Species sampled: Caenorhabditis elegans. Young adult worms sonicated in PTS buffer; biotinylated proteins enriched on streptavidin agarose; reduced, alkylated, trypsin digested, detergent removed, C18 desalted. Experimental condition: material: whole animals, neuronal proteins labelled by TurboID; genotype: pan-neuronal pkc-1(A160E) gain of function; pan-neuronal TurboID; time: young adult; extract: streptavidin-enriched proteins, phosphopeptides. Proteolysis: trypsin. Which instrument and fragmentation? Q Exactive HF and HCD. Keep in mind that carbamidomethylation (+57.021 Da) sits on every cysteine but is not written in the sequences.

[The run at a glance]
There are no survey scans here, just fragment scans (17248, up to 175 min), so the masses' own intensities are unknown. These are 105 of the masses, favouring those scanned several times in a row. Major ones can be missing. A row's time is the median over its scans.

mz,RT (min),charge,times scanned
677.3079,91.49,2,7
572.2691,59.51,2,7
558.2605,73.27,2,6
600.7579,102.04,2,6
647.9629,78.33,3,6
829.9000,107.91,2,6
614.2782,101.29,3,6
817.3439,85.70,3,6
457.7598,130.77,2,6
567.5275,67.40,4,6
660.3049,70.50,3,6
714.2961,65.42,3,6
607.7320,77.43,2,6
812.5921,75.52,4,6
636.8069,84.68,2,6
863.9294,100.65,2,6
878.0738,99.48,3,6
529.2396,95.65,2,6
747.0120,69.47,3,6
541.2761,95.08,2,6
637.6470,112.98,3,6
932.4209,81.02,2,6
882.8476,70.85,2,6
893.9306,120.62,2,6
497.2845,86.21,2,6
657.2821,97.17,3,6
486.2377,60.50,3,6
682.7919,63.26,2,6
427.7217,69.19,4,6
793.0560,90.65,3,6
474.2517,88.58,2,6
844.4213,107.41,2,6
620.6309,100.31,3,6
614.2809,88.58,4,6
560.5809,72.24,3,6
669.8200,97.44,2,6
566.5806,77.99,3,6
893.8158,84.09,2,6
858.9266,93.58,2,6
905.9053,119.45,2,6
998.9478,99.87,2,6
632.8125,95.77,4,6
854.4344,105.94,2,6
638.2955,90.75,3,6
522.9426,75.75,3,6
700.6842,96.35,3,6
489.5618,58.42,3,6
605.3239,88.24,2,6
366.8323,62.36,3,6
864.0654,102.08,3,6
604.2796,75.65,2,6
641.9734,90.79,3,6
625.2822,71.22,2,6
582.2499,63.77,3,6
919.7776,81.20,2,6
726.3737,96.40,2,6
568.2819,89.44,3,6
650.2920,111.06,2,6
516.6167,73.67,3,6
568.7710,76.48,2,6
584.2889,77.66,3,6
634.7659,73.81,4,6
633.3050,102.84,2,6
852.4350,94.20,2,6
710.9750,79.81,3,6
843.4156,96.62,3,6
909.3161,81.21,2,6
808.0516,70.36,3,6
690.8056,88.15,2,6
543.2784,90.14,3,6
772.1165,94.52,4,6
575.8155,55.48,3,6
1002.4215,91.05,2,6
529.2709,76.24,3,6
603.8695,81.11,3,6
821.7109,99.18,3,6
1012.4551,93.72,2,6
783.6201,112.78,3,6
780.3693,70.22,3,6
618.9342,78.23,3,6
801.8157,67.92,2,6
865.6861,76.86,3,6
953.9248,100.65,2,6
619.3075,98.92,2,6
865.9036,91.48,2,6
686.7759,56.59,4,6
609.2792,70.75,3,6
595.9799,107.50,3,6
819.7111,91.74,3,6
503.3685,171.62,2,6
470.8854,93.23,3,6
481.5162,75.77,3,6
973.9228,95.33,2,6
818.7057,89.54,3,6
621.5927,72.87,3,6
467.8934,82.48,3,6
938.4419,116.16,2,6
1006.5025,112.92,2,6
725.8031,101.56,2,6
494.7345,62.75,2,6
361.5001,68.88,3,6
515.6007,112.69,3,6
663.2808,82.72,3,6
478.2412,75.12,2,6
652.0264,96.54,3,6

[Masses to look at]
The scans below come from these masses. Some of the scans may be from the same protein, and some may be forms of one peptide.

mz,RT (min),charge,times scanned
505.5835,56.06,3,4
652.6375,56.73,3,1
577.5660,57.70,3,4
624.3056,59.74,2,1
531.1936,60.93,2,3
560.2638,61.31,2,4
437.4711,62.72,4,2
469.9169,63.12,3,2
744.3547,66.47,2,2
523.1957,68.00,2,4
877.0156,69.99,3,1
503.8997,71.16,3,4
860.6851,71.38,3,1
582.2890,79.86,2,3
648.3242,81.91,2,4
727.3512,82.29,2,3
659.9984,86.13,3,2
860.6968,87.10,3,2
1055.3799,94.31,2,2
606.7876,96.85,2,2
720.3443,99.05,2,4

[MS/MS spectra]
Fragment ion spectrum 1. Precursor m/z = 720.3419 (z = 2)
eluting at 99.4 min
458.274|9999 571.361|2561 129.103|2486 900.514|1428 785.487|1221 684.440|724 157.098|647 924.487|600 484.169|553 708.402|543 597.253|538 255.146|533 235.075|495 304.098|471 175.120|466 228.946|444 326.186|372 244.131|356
Fragment matches: 175.12 is y1; 458.27 is y4; 571.36 is y5; 684.44 is y6; 785.49 is y7; 900.51 is y8; 157.10 is b2; 244.13 is b3; 129.10 is a2
Possible peptides:
#1 GVSS(+79.97)EDTLIPSVR 0.70
#2 GVS(+79.97)SEDTLIPSVR 0.25
The peaks do not settle the modification site.
Source protein: PH domain-containing protein (CELE_R09E10.6, Q21871)

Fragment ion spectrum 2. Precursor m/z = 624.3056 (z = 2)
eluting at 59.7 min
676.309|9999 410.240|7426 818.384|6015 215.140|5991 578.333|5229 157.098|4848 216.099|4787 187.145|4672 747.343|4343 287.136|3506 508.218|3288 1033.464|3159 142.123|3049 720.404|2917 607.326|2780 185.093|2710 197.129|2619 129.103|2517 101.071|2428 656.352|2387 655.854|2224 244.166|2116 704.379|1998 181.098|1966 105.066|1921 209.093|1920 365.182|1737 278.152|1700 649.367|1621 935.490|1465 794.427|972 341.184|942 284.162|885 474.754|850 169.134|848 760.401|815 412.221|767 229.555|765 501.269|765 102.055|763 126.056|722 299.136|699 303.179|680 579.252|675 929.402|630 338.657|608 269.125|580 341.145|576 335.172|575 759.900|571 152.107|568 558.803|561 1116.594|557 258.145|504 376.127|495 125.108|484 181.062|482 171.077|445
Fragment matches: 244.17 is y2; 508.22 is y4; 579.25 is y5; 676.31 is y6; 338.66 is y6++; 747.34 is y7; 818.38 is y8; 215.14 is b2; 501.27 is b5; 129.10 is y1-H2O; 410.24 is y4-H3PO4; 578.33 is y6-H3PO4; 649.37 is y7-H3PO4; 720.40 is y8-H3PO4; 935.49 is y10-H3PO4; 197.13 is b2-H2O; 284.16 is b3-H2O; 412.22 is b4-H2O; 187.15 is a2; 216.10 is int(SQ); 269.13 is int(SQA-H2O); 287.14 is int(SQA); 101.07 is imm. Q
Possible peptides:
#1 LTSQAAPAPS(+79.97)PK 0.99
Source protein: B30.2/SPRY domain-containing protein (hrpu-1, B9WRU1)

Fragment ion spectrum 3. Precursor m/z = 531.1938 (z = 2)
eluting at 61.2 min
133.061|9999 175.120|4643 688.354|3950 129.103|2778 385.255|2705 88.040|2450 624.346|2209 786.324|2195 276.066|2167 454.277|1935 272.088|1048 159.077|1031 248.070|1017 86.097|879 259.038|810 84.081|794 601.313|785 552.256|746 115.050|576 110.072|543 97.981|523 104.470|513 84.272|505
Fragment matches: 175.12 is y1; 385.26 is y3; 552.26 is y4; 786.32 is y6; 276.07 is b2; 454.28 is y4-H3PO4; 601.31 is y5-H3PO4; 88.04 is a1; 248.07 is a2; 86.10 is imm. L/I
Possible peptides:
#1 DCSM(+15.99)S(+79.97)PIR 0.99
Source protein: SCP domain-containing protein (CELE_F57B7.2, B6EU60)

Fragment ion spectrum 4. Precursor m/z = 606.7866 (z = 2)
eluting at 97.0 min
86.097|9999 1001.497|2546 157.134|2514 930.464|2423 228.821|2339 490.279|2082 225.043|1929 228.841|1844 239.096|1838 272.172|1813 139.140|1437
Fragment matches: 272.17 is y2; 490.28 is y4; 930.46 is y8-H3PO4; 1001.50 is y9-H3PO4; 157.13 is a2; 86.10 is imm. L/I
Possible peptides:
#1 IAS(+79.97)EEIFAPR 0.90
Source protein: Papilin (mlt-11, B9WRT9)

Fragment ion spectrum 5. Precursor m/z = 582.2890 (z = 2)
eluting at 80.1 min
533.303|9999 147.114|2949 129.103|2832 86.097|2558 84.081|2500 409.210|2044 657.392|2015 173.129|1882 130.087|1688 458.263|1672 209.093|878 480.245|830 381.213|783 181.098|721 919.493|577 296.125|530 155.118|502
Fragment matches: 147.11 is y1; 209.09 is b2; 296.13 is b3; 409.21 is b4; 480.25 is b5; 129.10 is y1-H2O; 130.09 is y1-NH3; 458.26 is y4-H3PO4; 657.39 is y6-H3PO4; 919.49 is b9-H3PO4; 181.10 is a2; 381.21 is a4; 533.30 is precursor-H3PO4++; 84.08 is imm. K-NH3; 86.10 is imm. L/I
Possible peptides:
#1 (-17.03)-QPSIAKS(+79.97)LEK 0.99
Source protein: Uncharacterized helicase C28H8.3 (C28H8.3, Q09475)

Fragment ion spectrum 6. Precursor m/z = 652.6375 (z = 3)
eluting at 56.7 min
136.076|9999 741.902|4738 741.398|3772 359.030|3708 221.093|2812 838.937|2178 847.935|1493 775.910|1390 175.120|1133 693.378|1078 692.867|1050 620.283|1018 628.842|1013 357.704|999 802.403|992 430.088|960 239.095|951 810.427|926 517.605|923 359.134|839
Fragment matches: 175.12 is y1; 628.84 is y10++; 692.87 is y11++; 741.40 is y12++; 221.09 is b2; 775.91 is y13-H3PO4++; 847.94 is y15-H3PO4++; 136.08 is imm. Y; 741.90 is y12++ isotope
Possible peptides:
#1 YGSS(+79.97)PQQSRPVEEQKR 0.90
Source protein: LisH domain-containing protein (CELE_F46B6.5, H2L2B2)

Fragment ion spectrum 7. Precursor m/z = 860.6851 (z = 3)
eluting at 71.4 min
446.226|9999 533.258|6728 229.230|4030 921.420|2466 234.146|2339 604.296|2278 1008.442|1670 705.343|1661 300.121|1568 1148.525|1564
Fragment matches: 234.15 is y2; 446.23 is y4; 533.26 is y5; 604.30 is y6; 705.34 is y7; 921.42 is y9; 1008.44 is y10; 300.12 is int(SPD)
Possible peptides:
#1 GAGDAADSSATTES(+79.97)LGTSSETASPDSK 0.25
#2 GAGDAADSSATTESLGT(+79.97)SSETASPDSK 0.15
#3 GAGDAADS(+79.97)SATTESLGTSSETASPDSK 0.15
#4 GAGDAADSS(+79.97)ATTESLGTSSETASPDSK 0.15
#5 another sequence or form 0.30
The peaks do not settle the modification site.
Source protein: CSD domain-containing protein (cey-3, P91398), if the peptide is right

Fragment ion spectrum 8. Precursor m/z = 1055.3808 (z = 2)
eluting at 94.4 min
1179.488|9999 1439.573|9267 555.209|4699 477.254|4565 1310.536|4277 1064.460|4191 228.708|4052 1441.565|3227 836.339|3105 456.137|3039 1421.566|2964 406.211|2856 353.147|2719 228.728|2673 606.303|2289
Fragment matches: 406.21 is y3; 477.25 is y4; 606.30 is y5; 836.34 is y7; 1064.46 is y9; 1179.49 is y10; 1310.54 is y11; 1439.57 is y12; 1421.57 is y12-H2O
Possible peptides:
#1 DSSS(+79.97)DVEMDDLDDEAMQK 0.30
#2 DSS(+79.97)SDVEMDDLDDEAMQK 0.30
#3 DS(+79.97)SSDVEMDDLDDEAMQK 0.25
The peaks do not settle the modification site.
Source protein: DNA polymerase V (CELE_K04C2.2, Q21210)

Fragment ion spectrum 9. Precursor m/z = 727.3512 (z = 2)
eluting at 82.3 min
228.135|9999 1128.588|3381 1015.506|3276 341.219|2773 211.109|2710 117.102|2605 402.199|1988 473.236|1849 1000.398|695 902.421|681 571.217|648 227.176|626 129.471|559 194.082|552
Fragment matches: 571.22 is y5; 1000.40 is y9; 228.14 is b2; 341.22 is b3; 402.20 is y4-H3PO4; 473.24 is y5-H3PO4; 902.42 is y9-H3PO4; 1015.51 is y10-H3PO4; 1128.59 is y11-H3PO4; 211.11 is b2-NH3; 227.18 is int(IL)
Possible peptides:
#1 VQILENSVAGS(+79.97)EK 0.90
Source protein: Uncharacterized helicase C28H8.3 (C28H8.3, Q09475)

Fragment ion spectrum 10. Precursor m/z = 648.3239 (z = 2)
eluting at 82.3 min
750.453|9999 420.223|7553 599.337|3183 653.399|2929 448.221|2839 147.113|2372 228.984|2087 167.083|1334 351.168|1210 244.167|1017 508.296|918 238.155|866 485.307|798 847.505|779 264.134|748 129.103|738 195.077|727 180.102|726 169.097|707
Fragment matches: 147.11 is y1; 485.31 is y5; 653.40 is y7; 750.45 is y8; 847.51 is y9; 129.10 is y1-H2O; 508.30 is y11-H3PO4++; 264.13 is b3-H2O; 351.17 is b4-H3PO4; 448.22 is b5-H3PO4; 599.34 is precursor-H3PO4++; 169.10 is int(PA)
Possible peptides:
#1 (-17.03)-QAVS(+79.97)PPPAAGPIK 0.99
Source protein: CUE domain-containing protein (CELE_Y71F9AL.9, Q9N4I3)

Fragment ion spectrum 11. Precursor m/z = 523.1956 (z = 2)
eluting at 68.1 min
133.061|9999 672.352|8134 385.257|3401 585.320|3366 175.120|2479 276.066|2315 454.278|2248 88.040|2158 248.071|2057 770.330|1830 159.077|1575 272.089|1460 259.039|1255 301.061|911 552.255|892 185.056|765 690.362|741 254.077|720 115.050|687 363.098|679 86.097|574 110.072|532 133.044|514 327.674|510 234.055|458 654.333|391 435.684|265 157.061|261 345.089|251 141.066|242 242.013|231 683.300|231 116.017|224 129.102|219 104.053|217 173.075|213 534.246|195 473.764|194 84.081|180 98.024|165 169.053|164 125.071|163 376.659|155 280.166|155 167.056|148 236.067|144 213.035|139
Against scan 3, this peptide measures about 16.00 Da lighter. Shared peaks include scan 3's b2, y1, y3 and y4. Moved by the same mass: that scan's y6 to 770.33.
Fragment matches: 175.12 is y1; 385.26 is y3; 552.26 is y4; 683.30 is y5; 770.33 is y6; 276.07 is b2; 363.10 is b3; 454.28 is y4-H3PO4; 534.25 is y4-H2O; 585.32 is y5-H3PO4; 672.35 is y6-H3PO4; 345.09 is b3-H2O; 88.04 is a1; 248.07 is a2; 86.10 is imm. L/I; 104.05 is imm. M; 133.04 is imm. C(cam)
Possible peptides:
#1 DCSMS(+79.97)PIR 0.99
Source protein: SCP domain-containing protein (CELE_F57B7.2, B6EU60)

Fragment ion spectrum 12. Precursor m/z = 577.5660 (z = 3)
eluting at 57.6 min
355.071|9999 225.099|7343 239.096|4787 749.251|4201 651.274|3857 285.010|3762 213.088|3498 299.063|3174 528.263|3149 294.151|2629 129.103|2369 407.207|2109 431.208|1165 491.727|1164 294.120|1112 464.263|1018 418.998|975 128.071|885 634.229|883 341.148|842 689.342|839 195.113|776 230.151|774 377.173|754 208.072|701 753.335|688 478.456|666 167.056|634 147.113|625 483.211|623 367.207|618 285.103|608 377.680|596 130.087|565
Fragment matches: 147.11 is y1; 294.15 is y2; 431.21 is y3; 528.26 is y4; 491.73 is y8++; 225.10 is b2; 634.23 is b5; 749.25 is b6; 129.10 is y1-H2O; 130.09 is y1-NH3; 230.15 is y2-CH4SO; 367.21 is y3-CH4SO; 464.26 is y4-CH4SO; 753.34 is y6-NH3; 377.17 is y6-NH3++; 483.21 is y8-NH3++; 294.12 is b3-H3PO4; 407.21 is b4-H3PO4; 651.27 is b6-H3PO4; 213.09 is int(DP); 285.10 is int(HM(+15.99)); 341.15 is int(PDQ)
Possible peptides:
#1 SHS(+79.97)LEDPDQNPHM(+15.99)K 0.95
Source protein: PH domain-containing protein (CELE_F22G12.5, A0A0K3AR51)

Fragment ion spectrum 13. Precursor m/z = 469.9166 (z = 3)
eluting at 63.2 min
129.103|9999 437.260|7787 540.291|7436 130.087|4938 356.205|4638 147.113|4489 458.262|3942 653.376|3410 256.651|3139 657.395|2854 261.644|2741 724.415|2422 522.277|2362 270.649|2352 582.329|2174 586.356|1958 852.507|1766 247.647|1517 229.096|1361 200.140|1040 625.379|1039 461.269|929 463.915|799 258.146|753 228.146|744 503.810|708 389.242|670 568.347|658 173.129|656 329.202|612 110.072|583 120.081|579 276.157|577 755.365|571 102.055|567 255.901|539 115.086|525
Relative to scan 5, the neutral mass is about 244.16 Da heavier. The peaks in common include that scan's y1. Moved by the same mass: scan 5's b3 to 540.29 (b5 here), b4 to 653.38 (b6 here), b5 to 724.42 (b7 here).
Fragment matches: 147.11 is y1; 276.16 is y2; 389.24 is y3; 228.15 is b2; 356.21 is b3; 540.29 is b5; 270.65 is b5++; 653.38 is b6; 724.42 is b7; 852.51 is b8; 129.10 is y1-H2O; 130.09 is y1-NH3; 258.15 is y2-H2O; 458.26 is y4-H3PO4; 586.36 is y5-H3PO4; 657.40 is y6-H3PO4; 329.20 is y6-H3PO4++; 522.28 is b5-H2O; 261.64 is b5-H2O++; 461.27 is b9-H3PO4++; 582.33 is b11-H3PO4++; 625.38 is a6; 437.26 is precursor-H3PO4+++; 463.92 is precursor-H2O+++; 200.14 is int(AK); 102.06 is imm. E
Possible peptides:
#1 ARQPSIAKS(+79.97)LEK 0.99
Source protein: Uncharacterized helicase C28H8.3 (C28H8.3, Q09475)

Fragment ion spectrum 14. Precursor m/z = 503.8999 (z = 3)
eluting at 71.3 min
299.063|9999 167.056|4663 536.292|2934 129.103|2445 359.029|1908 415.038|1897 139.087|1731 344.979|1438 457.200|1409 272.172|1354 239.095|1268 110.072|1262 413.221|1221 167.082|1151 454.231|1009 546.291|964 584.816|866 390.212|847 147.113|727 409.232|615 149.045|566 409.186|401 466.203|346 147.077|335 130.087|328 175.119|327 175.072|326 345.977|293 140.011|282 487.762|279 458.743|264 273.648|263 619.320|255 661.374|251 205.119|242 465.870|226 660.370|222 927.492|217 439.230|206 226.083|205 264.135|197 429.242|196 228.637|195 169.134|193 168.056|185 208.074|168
Fragment matches: 175.12 is y1; 272.17 is y2; 409.23 is y3; 205.12 is y3++; 546.29 is y4; 273.65 is y4++; 487.76 is y8++; 536.29 is y9++; 584.82 is y10++; 390.21 is y10+++; 175.07 is b2; 147.08 is a2; 110.07 is imm. H
Possible peptides:
#1 SSS(+79.97)PPSDLLHHPR 0.98
Source protein: PH domain-containing protein (CELE_F22G12.5, A0A0K3AR51)

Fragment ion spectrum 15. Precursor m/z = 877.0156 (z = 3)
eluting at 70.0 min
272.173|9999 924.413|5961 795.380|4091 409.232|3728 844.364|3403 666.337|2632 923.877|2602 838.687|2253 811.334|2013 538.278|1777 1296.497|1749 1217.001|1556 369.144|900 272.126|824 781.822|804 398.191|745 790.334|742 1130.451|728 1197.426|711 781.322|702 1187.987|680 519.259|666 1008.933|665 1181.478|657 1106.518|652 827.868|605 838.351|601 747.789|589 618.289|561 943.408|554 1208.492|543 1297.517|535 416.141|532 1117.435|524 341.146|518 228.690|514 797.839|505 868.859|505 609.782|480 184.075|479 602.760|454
Fragment matches: 272.17 is y2; 409.23 is y3; 538.28 is y4; 666.34 is y5; 795.38 is y6; 398.19 is y6++; 924.41 is y7; 519.26 is y8++; 602.76 is y9++; 272.13 is b3; 1181.48 is b11; 1296.50 is b12; 1106.52 is y9-H3PO4; 618.29 is y10-H3PO4++; 797.84 is y13-H3PO4++; 923.88 is y15-H3PO4++; 1008.93 is y17-H3PO4++; 1187.99 is y20-H3PO4++; 369.14 is b4-NH3; 747.79 is b14-H3PO4++; 868.86 is b16-H3PO4++; 1130.45 is b20-H3PO4++; 844.36 is precursor-H3PO4+++; 416.14 is int(GDNE)
Possible peptides:
#1 VGDNEGIHDDEDES(+79.97)LEEQEHPR 0.99
Source protein: Papilin (mlt-11, B9WRT9)

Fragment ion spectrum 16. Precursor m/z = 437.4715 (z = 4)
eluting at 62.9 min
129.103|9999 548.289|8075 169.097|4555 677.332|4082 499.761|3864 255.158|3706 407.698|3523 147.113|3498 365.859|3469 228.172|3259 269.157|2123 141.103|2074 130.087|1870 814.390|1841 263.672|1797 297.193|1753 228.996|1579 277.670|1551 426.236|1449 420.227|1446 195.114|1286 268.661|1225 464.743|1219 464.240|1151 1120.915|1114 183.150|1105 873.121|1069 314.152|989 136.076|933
Fragment matches: 147.11 is y1; 420.23 is y3; 548.29 is y4; 677.33 is y5; 814.39 is y6; 407.70 is y6++; 464.24 is y7++; 499.76 is y8++; 365.86 is y9+++; 228.17 is b2; 129.10 is y1-H2O; 130.09 is y1-NH3; 297.19 is b3-H3PO4; 277.67 is b5-H3PO4++; 141.10 is int(PA-CO); 169.10 is int(PA); 426.24 is int(KEPA); 464.74 is y7++ isotope
Possible peptides:
#1 KVS(+79.97)KEPAIHEQCLK 0.99
Source protein: PH domain-containing protein (CELE_F22G12.5, A0A0K3AR51)

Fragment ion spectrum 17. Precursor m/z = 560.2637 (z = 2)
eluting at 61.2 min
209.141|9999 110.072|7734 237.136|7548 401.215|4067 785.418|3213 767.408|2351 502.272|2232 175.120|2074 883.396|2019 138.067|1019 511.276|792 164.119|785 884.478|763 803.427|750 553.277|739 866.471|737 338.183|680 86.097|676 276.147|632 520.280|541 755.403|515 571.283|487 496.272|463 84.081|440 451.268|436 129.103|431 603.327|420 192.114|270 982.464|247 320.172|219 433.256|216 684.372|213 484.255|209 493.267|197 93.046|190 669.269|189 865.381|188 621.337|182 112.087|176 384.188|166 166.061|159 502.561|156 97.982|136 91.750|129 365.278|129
Fragment matches: 175.12 is y1; 401.22 is y3; 669.27 is y5; 883.40 is y7; 982.46 is y8; 237.14 is b2; 338.18 is b3; 451.27 is b4; 384.19 is y3-NH3; 484.26 is y4-H2O; 571.28 is y5-H3PO4; 684.37 is y6-H3PO4; 785.42 is y7-H3PO4; 865.38 is y7-H2O; 320.17 is b3-H2O; 433.26 is b4-H2O; 621.34 is b6-H3PO4; 209.14 is a2; 511.28 is precursor-H3PO4++; 86.10 is imm. L/I; 110.07 is imm. H; 112.09 is imm. R-NH3
Possible peptides:
#1 HVTIS(+79.97)TPER 0.70
#2 HVTIST(+79.97)PER 0.30
The peaks do not settle the modification site.
Source protein: SCP domain-containing protein (CELE_F57B7.2, B6EU60)

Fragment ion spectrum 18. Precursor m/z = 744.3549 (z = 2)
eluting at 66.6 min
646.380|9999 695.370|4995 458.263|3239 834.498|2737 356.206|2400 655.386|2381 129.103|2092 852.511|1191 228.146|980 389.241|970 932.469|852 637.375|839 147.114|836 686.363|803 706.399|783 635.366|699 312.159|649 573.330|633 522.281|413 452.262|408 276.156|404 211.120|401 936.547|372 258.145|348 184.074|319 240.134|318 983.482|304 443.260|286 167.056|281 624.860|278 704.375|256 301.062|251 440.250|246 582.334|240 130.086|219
Against scan 13, the neutral mass is about 79.97 Da heavier. Recurring here: that scan's b2, b3, y1, y2 and y3. Shifted by that mass: that scan's b8 to 932.47.
Fragment matches: 147.11 is y1; 276.16 is y2; 389.24 is y3; 228.15 is b2; 356.21 is b3; 932.47 is b8; 129.10 is y1-H2O; 130.09 is y1-NH3; 258.15 is y2-H2O; 458.26 is y4-H3PO4; 211.12 is b2-NH3; 522.28 is b5-H3PO4; 635.37 is b6-H3PO4; 706.40 is b7-H3PO4; 834.50 is b8-H3PO4; 695.37 is precursor-H3PO4++
Possible peptides:
#1 ARQPS(+79.97)IAKS(+79.97)LEK 0.99
Source protein: Uncharacterized helicase C28H8.3 (C28H8.3, Q09475)

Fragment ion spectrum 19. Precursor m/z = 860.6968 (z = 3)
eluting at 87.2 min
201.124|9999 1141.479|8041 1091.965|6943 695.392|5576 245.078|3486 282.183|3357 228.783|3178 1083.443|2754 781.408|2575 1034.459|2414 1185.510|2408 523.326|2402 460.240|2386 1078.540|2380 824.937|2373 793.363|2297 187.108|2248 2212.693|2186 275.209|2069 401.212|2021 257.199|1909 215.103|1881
Fragment matches: 275.21 is y2; 523.33 is y4; 781.41 is y6; 1083.44 is y17++; 201.12 is b2; 257.20 is y2-H2O; 1078.54 is y9-H3PO4; 1034.46 is y17-H3PO4++; 1091.97 is y18-H3PO4++; 282.18 is b3-H2O; 187.11 is int(SV); 215.10 is int(VD); 245.08 is int(DE)
Possible peptides:
#1 LSVDEDEDEDEKS(+79.97)LDEETFKK 0.90
Source protein: FYVE-type domain-containing protein (zfyv-19, Q21938)

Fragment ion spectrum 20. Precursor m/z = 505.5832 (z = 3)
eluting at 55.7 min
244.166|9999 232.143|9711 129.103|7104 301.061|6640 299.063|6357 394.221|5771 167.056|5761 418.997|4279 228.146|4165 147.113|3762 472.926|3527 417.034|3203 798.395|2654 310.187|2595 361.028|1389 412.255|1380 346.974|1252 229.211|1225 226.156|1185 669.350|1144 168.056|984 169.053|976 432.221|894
Fragment matches: 147.11 is y1; 244.17 is y2; 412.26 is y4; 669.35 is y7; 798.40 is y8; 228.15 is b2; 129.10 is y1-H2O; 226.16 is y2-H2O; 394.22 is b4-H3PO4; 310.19 is b6-H3PO4++; 432.22 is b8-H3PO4++; 472.93 is precursor-H3PO4+++
Possible peptides:
#1 RAPS(+79.97)PKEDAAPAPK 0.99
Source protein: Kinesin-like protein (KLP-7, Q8MYB5)

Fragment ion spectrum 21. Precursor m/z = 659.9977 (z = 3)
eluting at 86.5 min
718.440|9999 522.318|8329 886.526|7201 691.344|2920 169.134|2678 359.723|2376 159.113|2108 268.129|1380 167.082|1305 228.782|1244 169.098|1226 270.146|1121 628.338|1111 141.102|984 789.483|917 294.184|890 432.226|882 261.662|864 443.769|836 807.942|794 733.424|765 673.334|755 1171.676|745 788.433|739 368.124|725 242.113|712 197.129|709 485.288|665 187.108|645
Fragment matches: 522.32 is y4; 261.66 is y4++; 718.44 is y6; 359.72 is y6++; 789.48 is y7; 886.53 is y8; 443.77 is y8++; 1171.68 is y11; 485.29 is y9-H2O++; 242.11 is b3-H2O; 141.10 is int(PA-CO); 169.10 is int(PA); 169.13 is int(PV-CO); 197.13 is int(PV); 270.15 is int(TPA); 294.18 is int(PPV)
Possible peptides:
#1 ASTSS(+79.97)PPVPSTPAPVPHIR 0.35
#2 ASTSSPPVPST(+79.97)PAPVPHIR 0.25
#3 ASTS(+79.97)SPPVPSTPAPVPHIR 0.10
#4 AS(+79.97)TSSPPVPSTPAPVPHIR 0.10
#5 another sequence or form 0.20
The peaks do not settle the modification site.
Source protein: Biogenesis of lysosome-related organelles complex 1 subunit 2 (blos-2, Q95XD3), if the peptide is right

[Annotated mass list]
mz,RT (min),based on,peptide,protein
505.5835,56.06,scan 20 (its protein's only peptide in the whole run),RAPS(+79.97)PKEDAAPAPK,KLP-7 (rests on one peptide)
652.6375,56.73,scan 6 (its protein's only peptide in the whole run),YGSS(+79.97)PQQSRPVEEQKR,LisH domain-containing protein (H2L2B2) (rests on one peptide)
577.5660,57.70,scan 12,SHS(+79.97)LEDPDQNPHM(+15.99)K,PH domain-containing protein (A0A0K3AR51)
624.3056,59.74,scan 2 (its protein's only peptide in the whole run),LTSQAAPAPS(+79.97)PK,hrpu-1 (rests on one peptide)
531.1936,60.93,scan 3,DCSM(+15.99)S(+79.97)PIR,SCP domain-containing protein (B6EU60)
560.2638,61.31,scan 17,HVTIS(+79.97)TPER (site uncertain),SCP domain-containing protein (B6EU60)
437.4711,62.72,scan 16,KVS(+79.97)KEPAIHEQCLK,PH domain-containing protein (A0A0K3AR51)
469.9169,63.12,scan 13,ARQPSIAKS(+79.97)LEK,C28H8.3
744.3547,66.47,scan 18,ARQPS(+79.97)IAKS(+79.97)LEK,C28H8.3
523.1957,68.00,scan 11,DCSMS(+79.97)PIR,SCP domain-containing protein (B6EU60)
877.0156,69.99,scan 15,VGDNEGIHDDEDES(+79.97)LEEQEHPR,mlt-11
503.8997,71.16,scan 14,SSS(+79.97)PPSDLLHHPR,PH domain-containing protein (A0A0K3AR51)
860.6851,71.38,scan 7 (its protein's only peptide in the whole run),GAGDAADSSATTES(+79.97)LGTSSETASPDSK (only a guess),"cey-3, if the peptide is right (rests on one peptide)"
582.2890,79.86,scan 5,(-17.03)-QPSIAKS(+79.97)LEK,C28H8.3
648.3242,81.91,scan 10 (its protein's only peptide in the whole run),(-17.03)-QAVS(+79.97)PPPAAGPIK,CUE domain-containing protein (Q9N4I3) (rests on one peptide)
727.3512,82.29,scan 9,VQILENSVAGS(+79.97)EK,C28H8.3
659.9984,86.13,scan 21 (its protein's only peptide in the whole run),ASTSS(+79.97)PPVPSTPAPVPHIR (only a guess),"blos-2, if the peptide is right (rests on one peptide)"
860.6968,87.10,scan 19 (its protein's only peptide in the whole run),LSVDEDEDEDEKS(+79.97)LDEETFKK,zfyv-19 (rests on one peptide)
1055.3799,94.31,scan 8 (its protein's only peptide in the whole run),DSSS(+79.97)DVEMDDLDDEAMQK (site uncertain),DNA polymerase V (Q21210) (rests on one peptide)
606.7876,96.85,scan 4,IAS(+79.97)EEIFAPR,mlt-11
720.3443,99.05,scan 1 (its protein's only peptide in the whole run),GVSS(+79.97)EDTLIPSVR (site uncertain),PH domain-containing protein (Q21871) (rests on one peptide)

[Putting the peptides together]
- Scans 3, 11 and 17: 2 peptides of SCP domain-containing protein (CELE_F57B7.2, B6EU60). These scans cover residues 301-308 and 317-325 of its 330 residues.
- Scans 4 and 15: 2 peptides of Papilin (mlt-11, B9WRT9). These scans cover residues 1659-1680 and 2964-2973 of its 3129 residues.
- Scans 5, 9, 13 and 18: 3 peptides of Uncharacterized helicase C28H8.3 (C28H8.3, Q09475). These scans cover residues 29-53 of its 1714 residues.
- Scans 12, 14 and 16: 3 peptides of PH domain-containing protein (CELE_F22G12.5, A0A0K3AR51). These scans cover residues 981-993, 1005-1018 and 2131-2144 of its 2338 residues.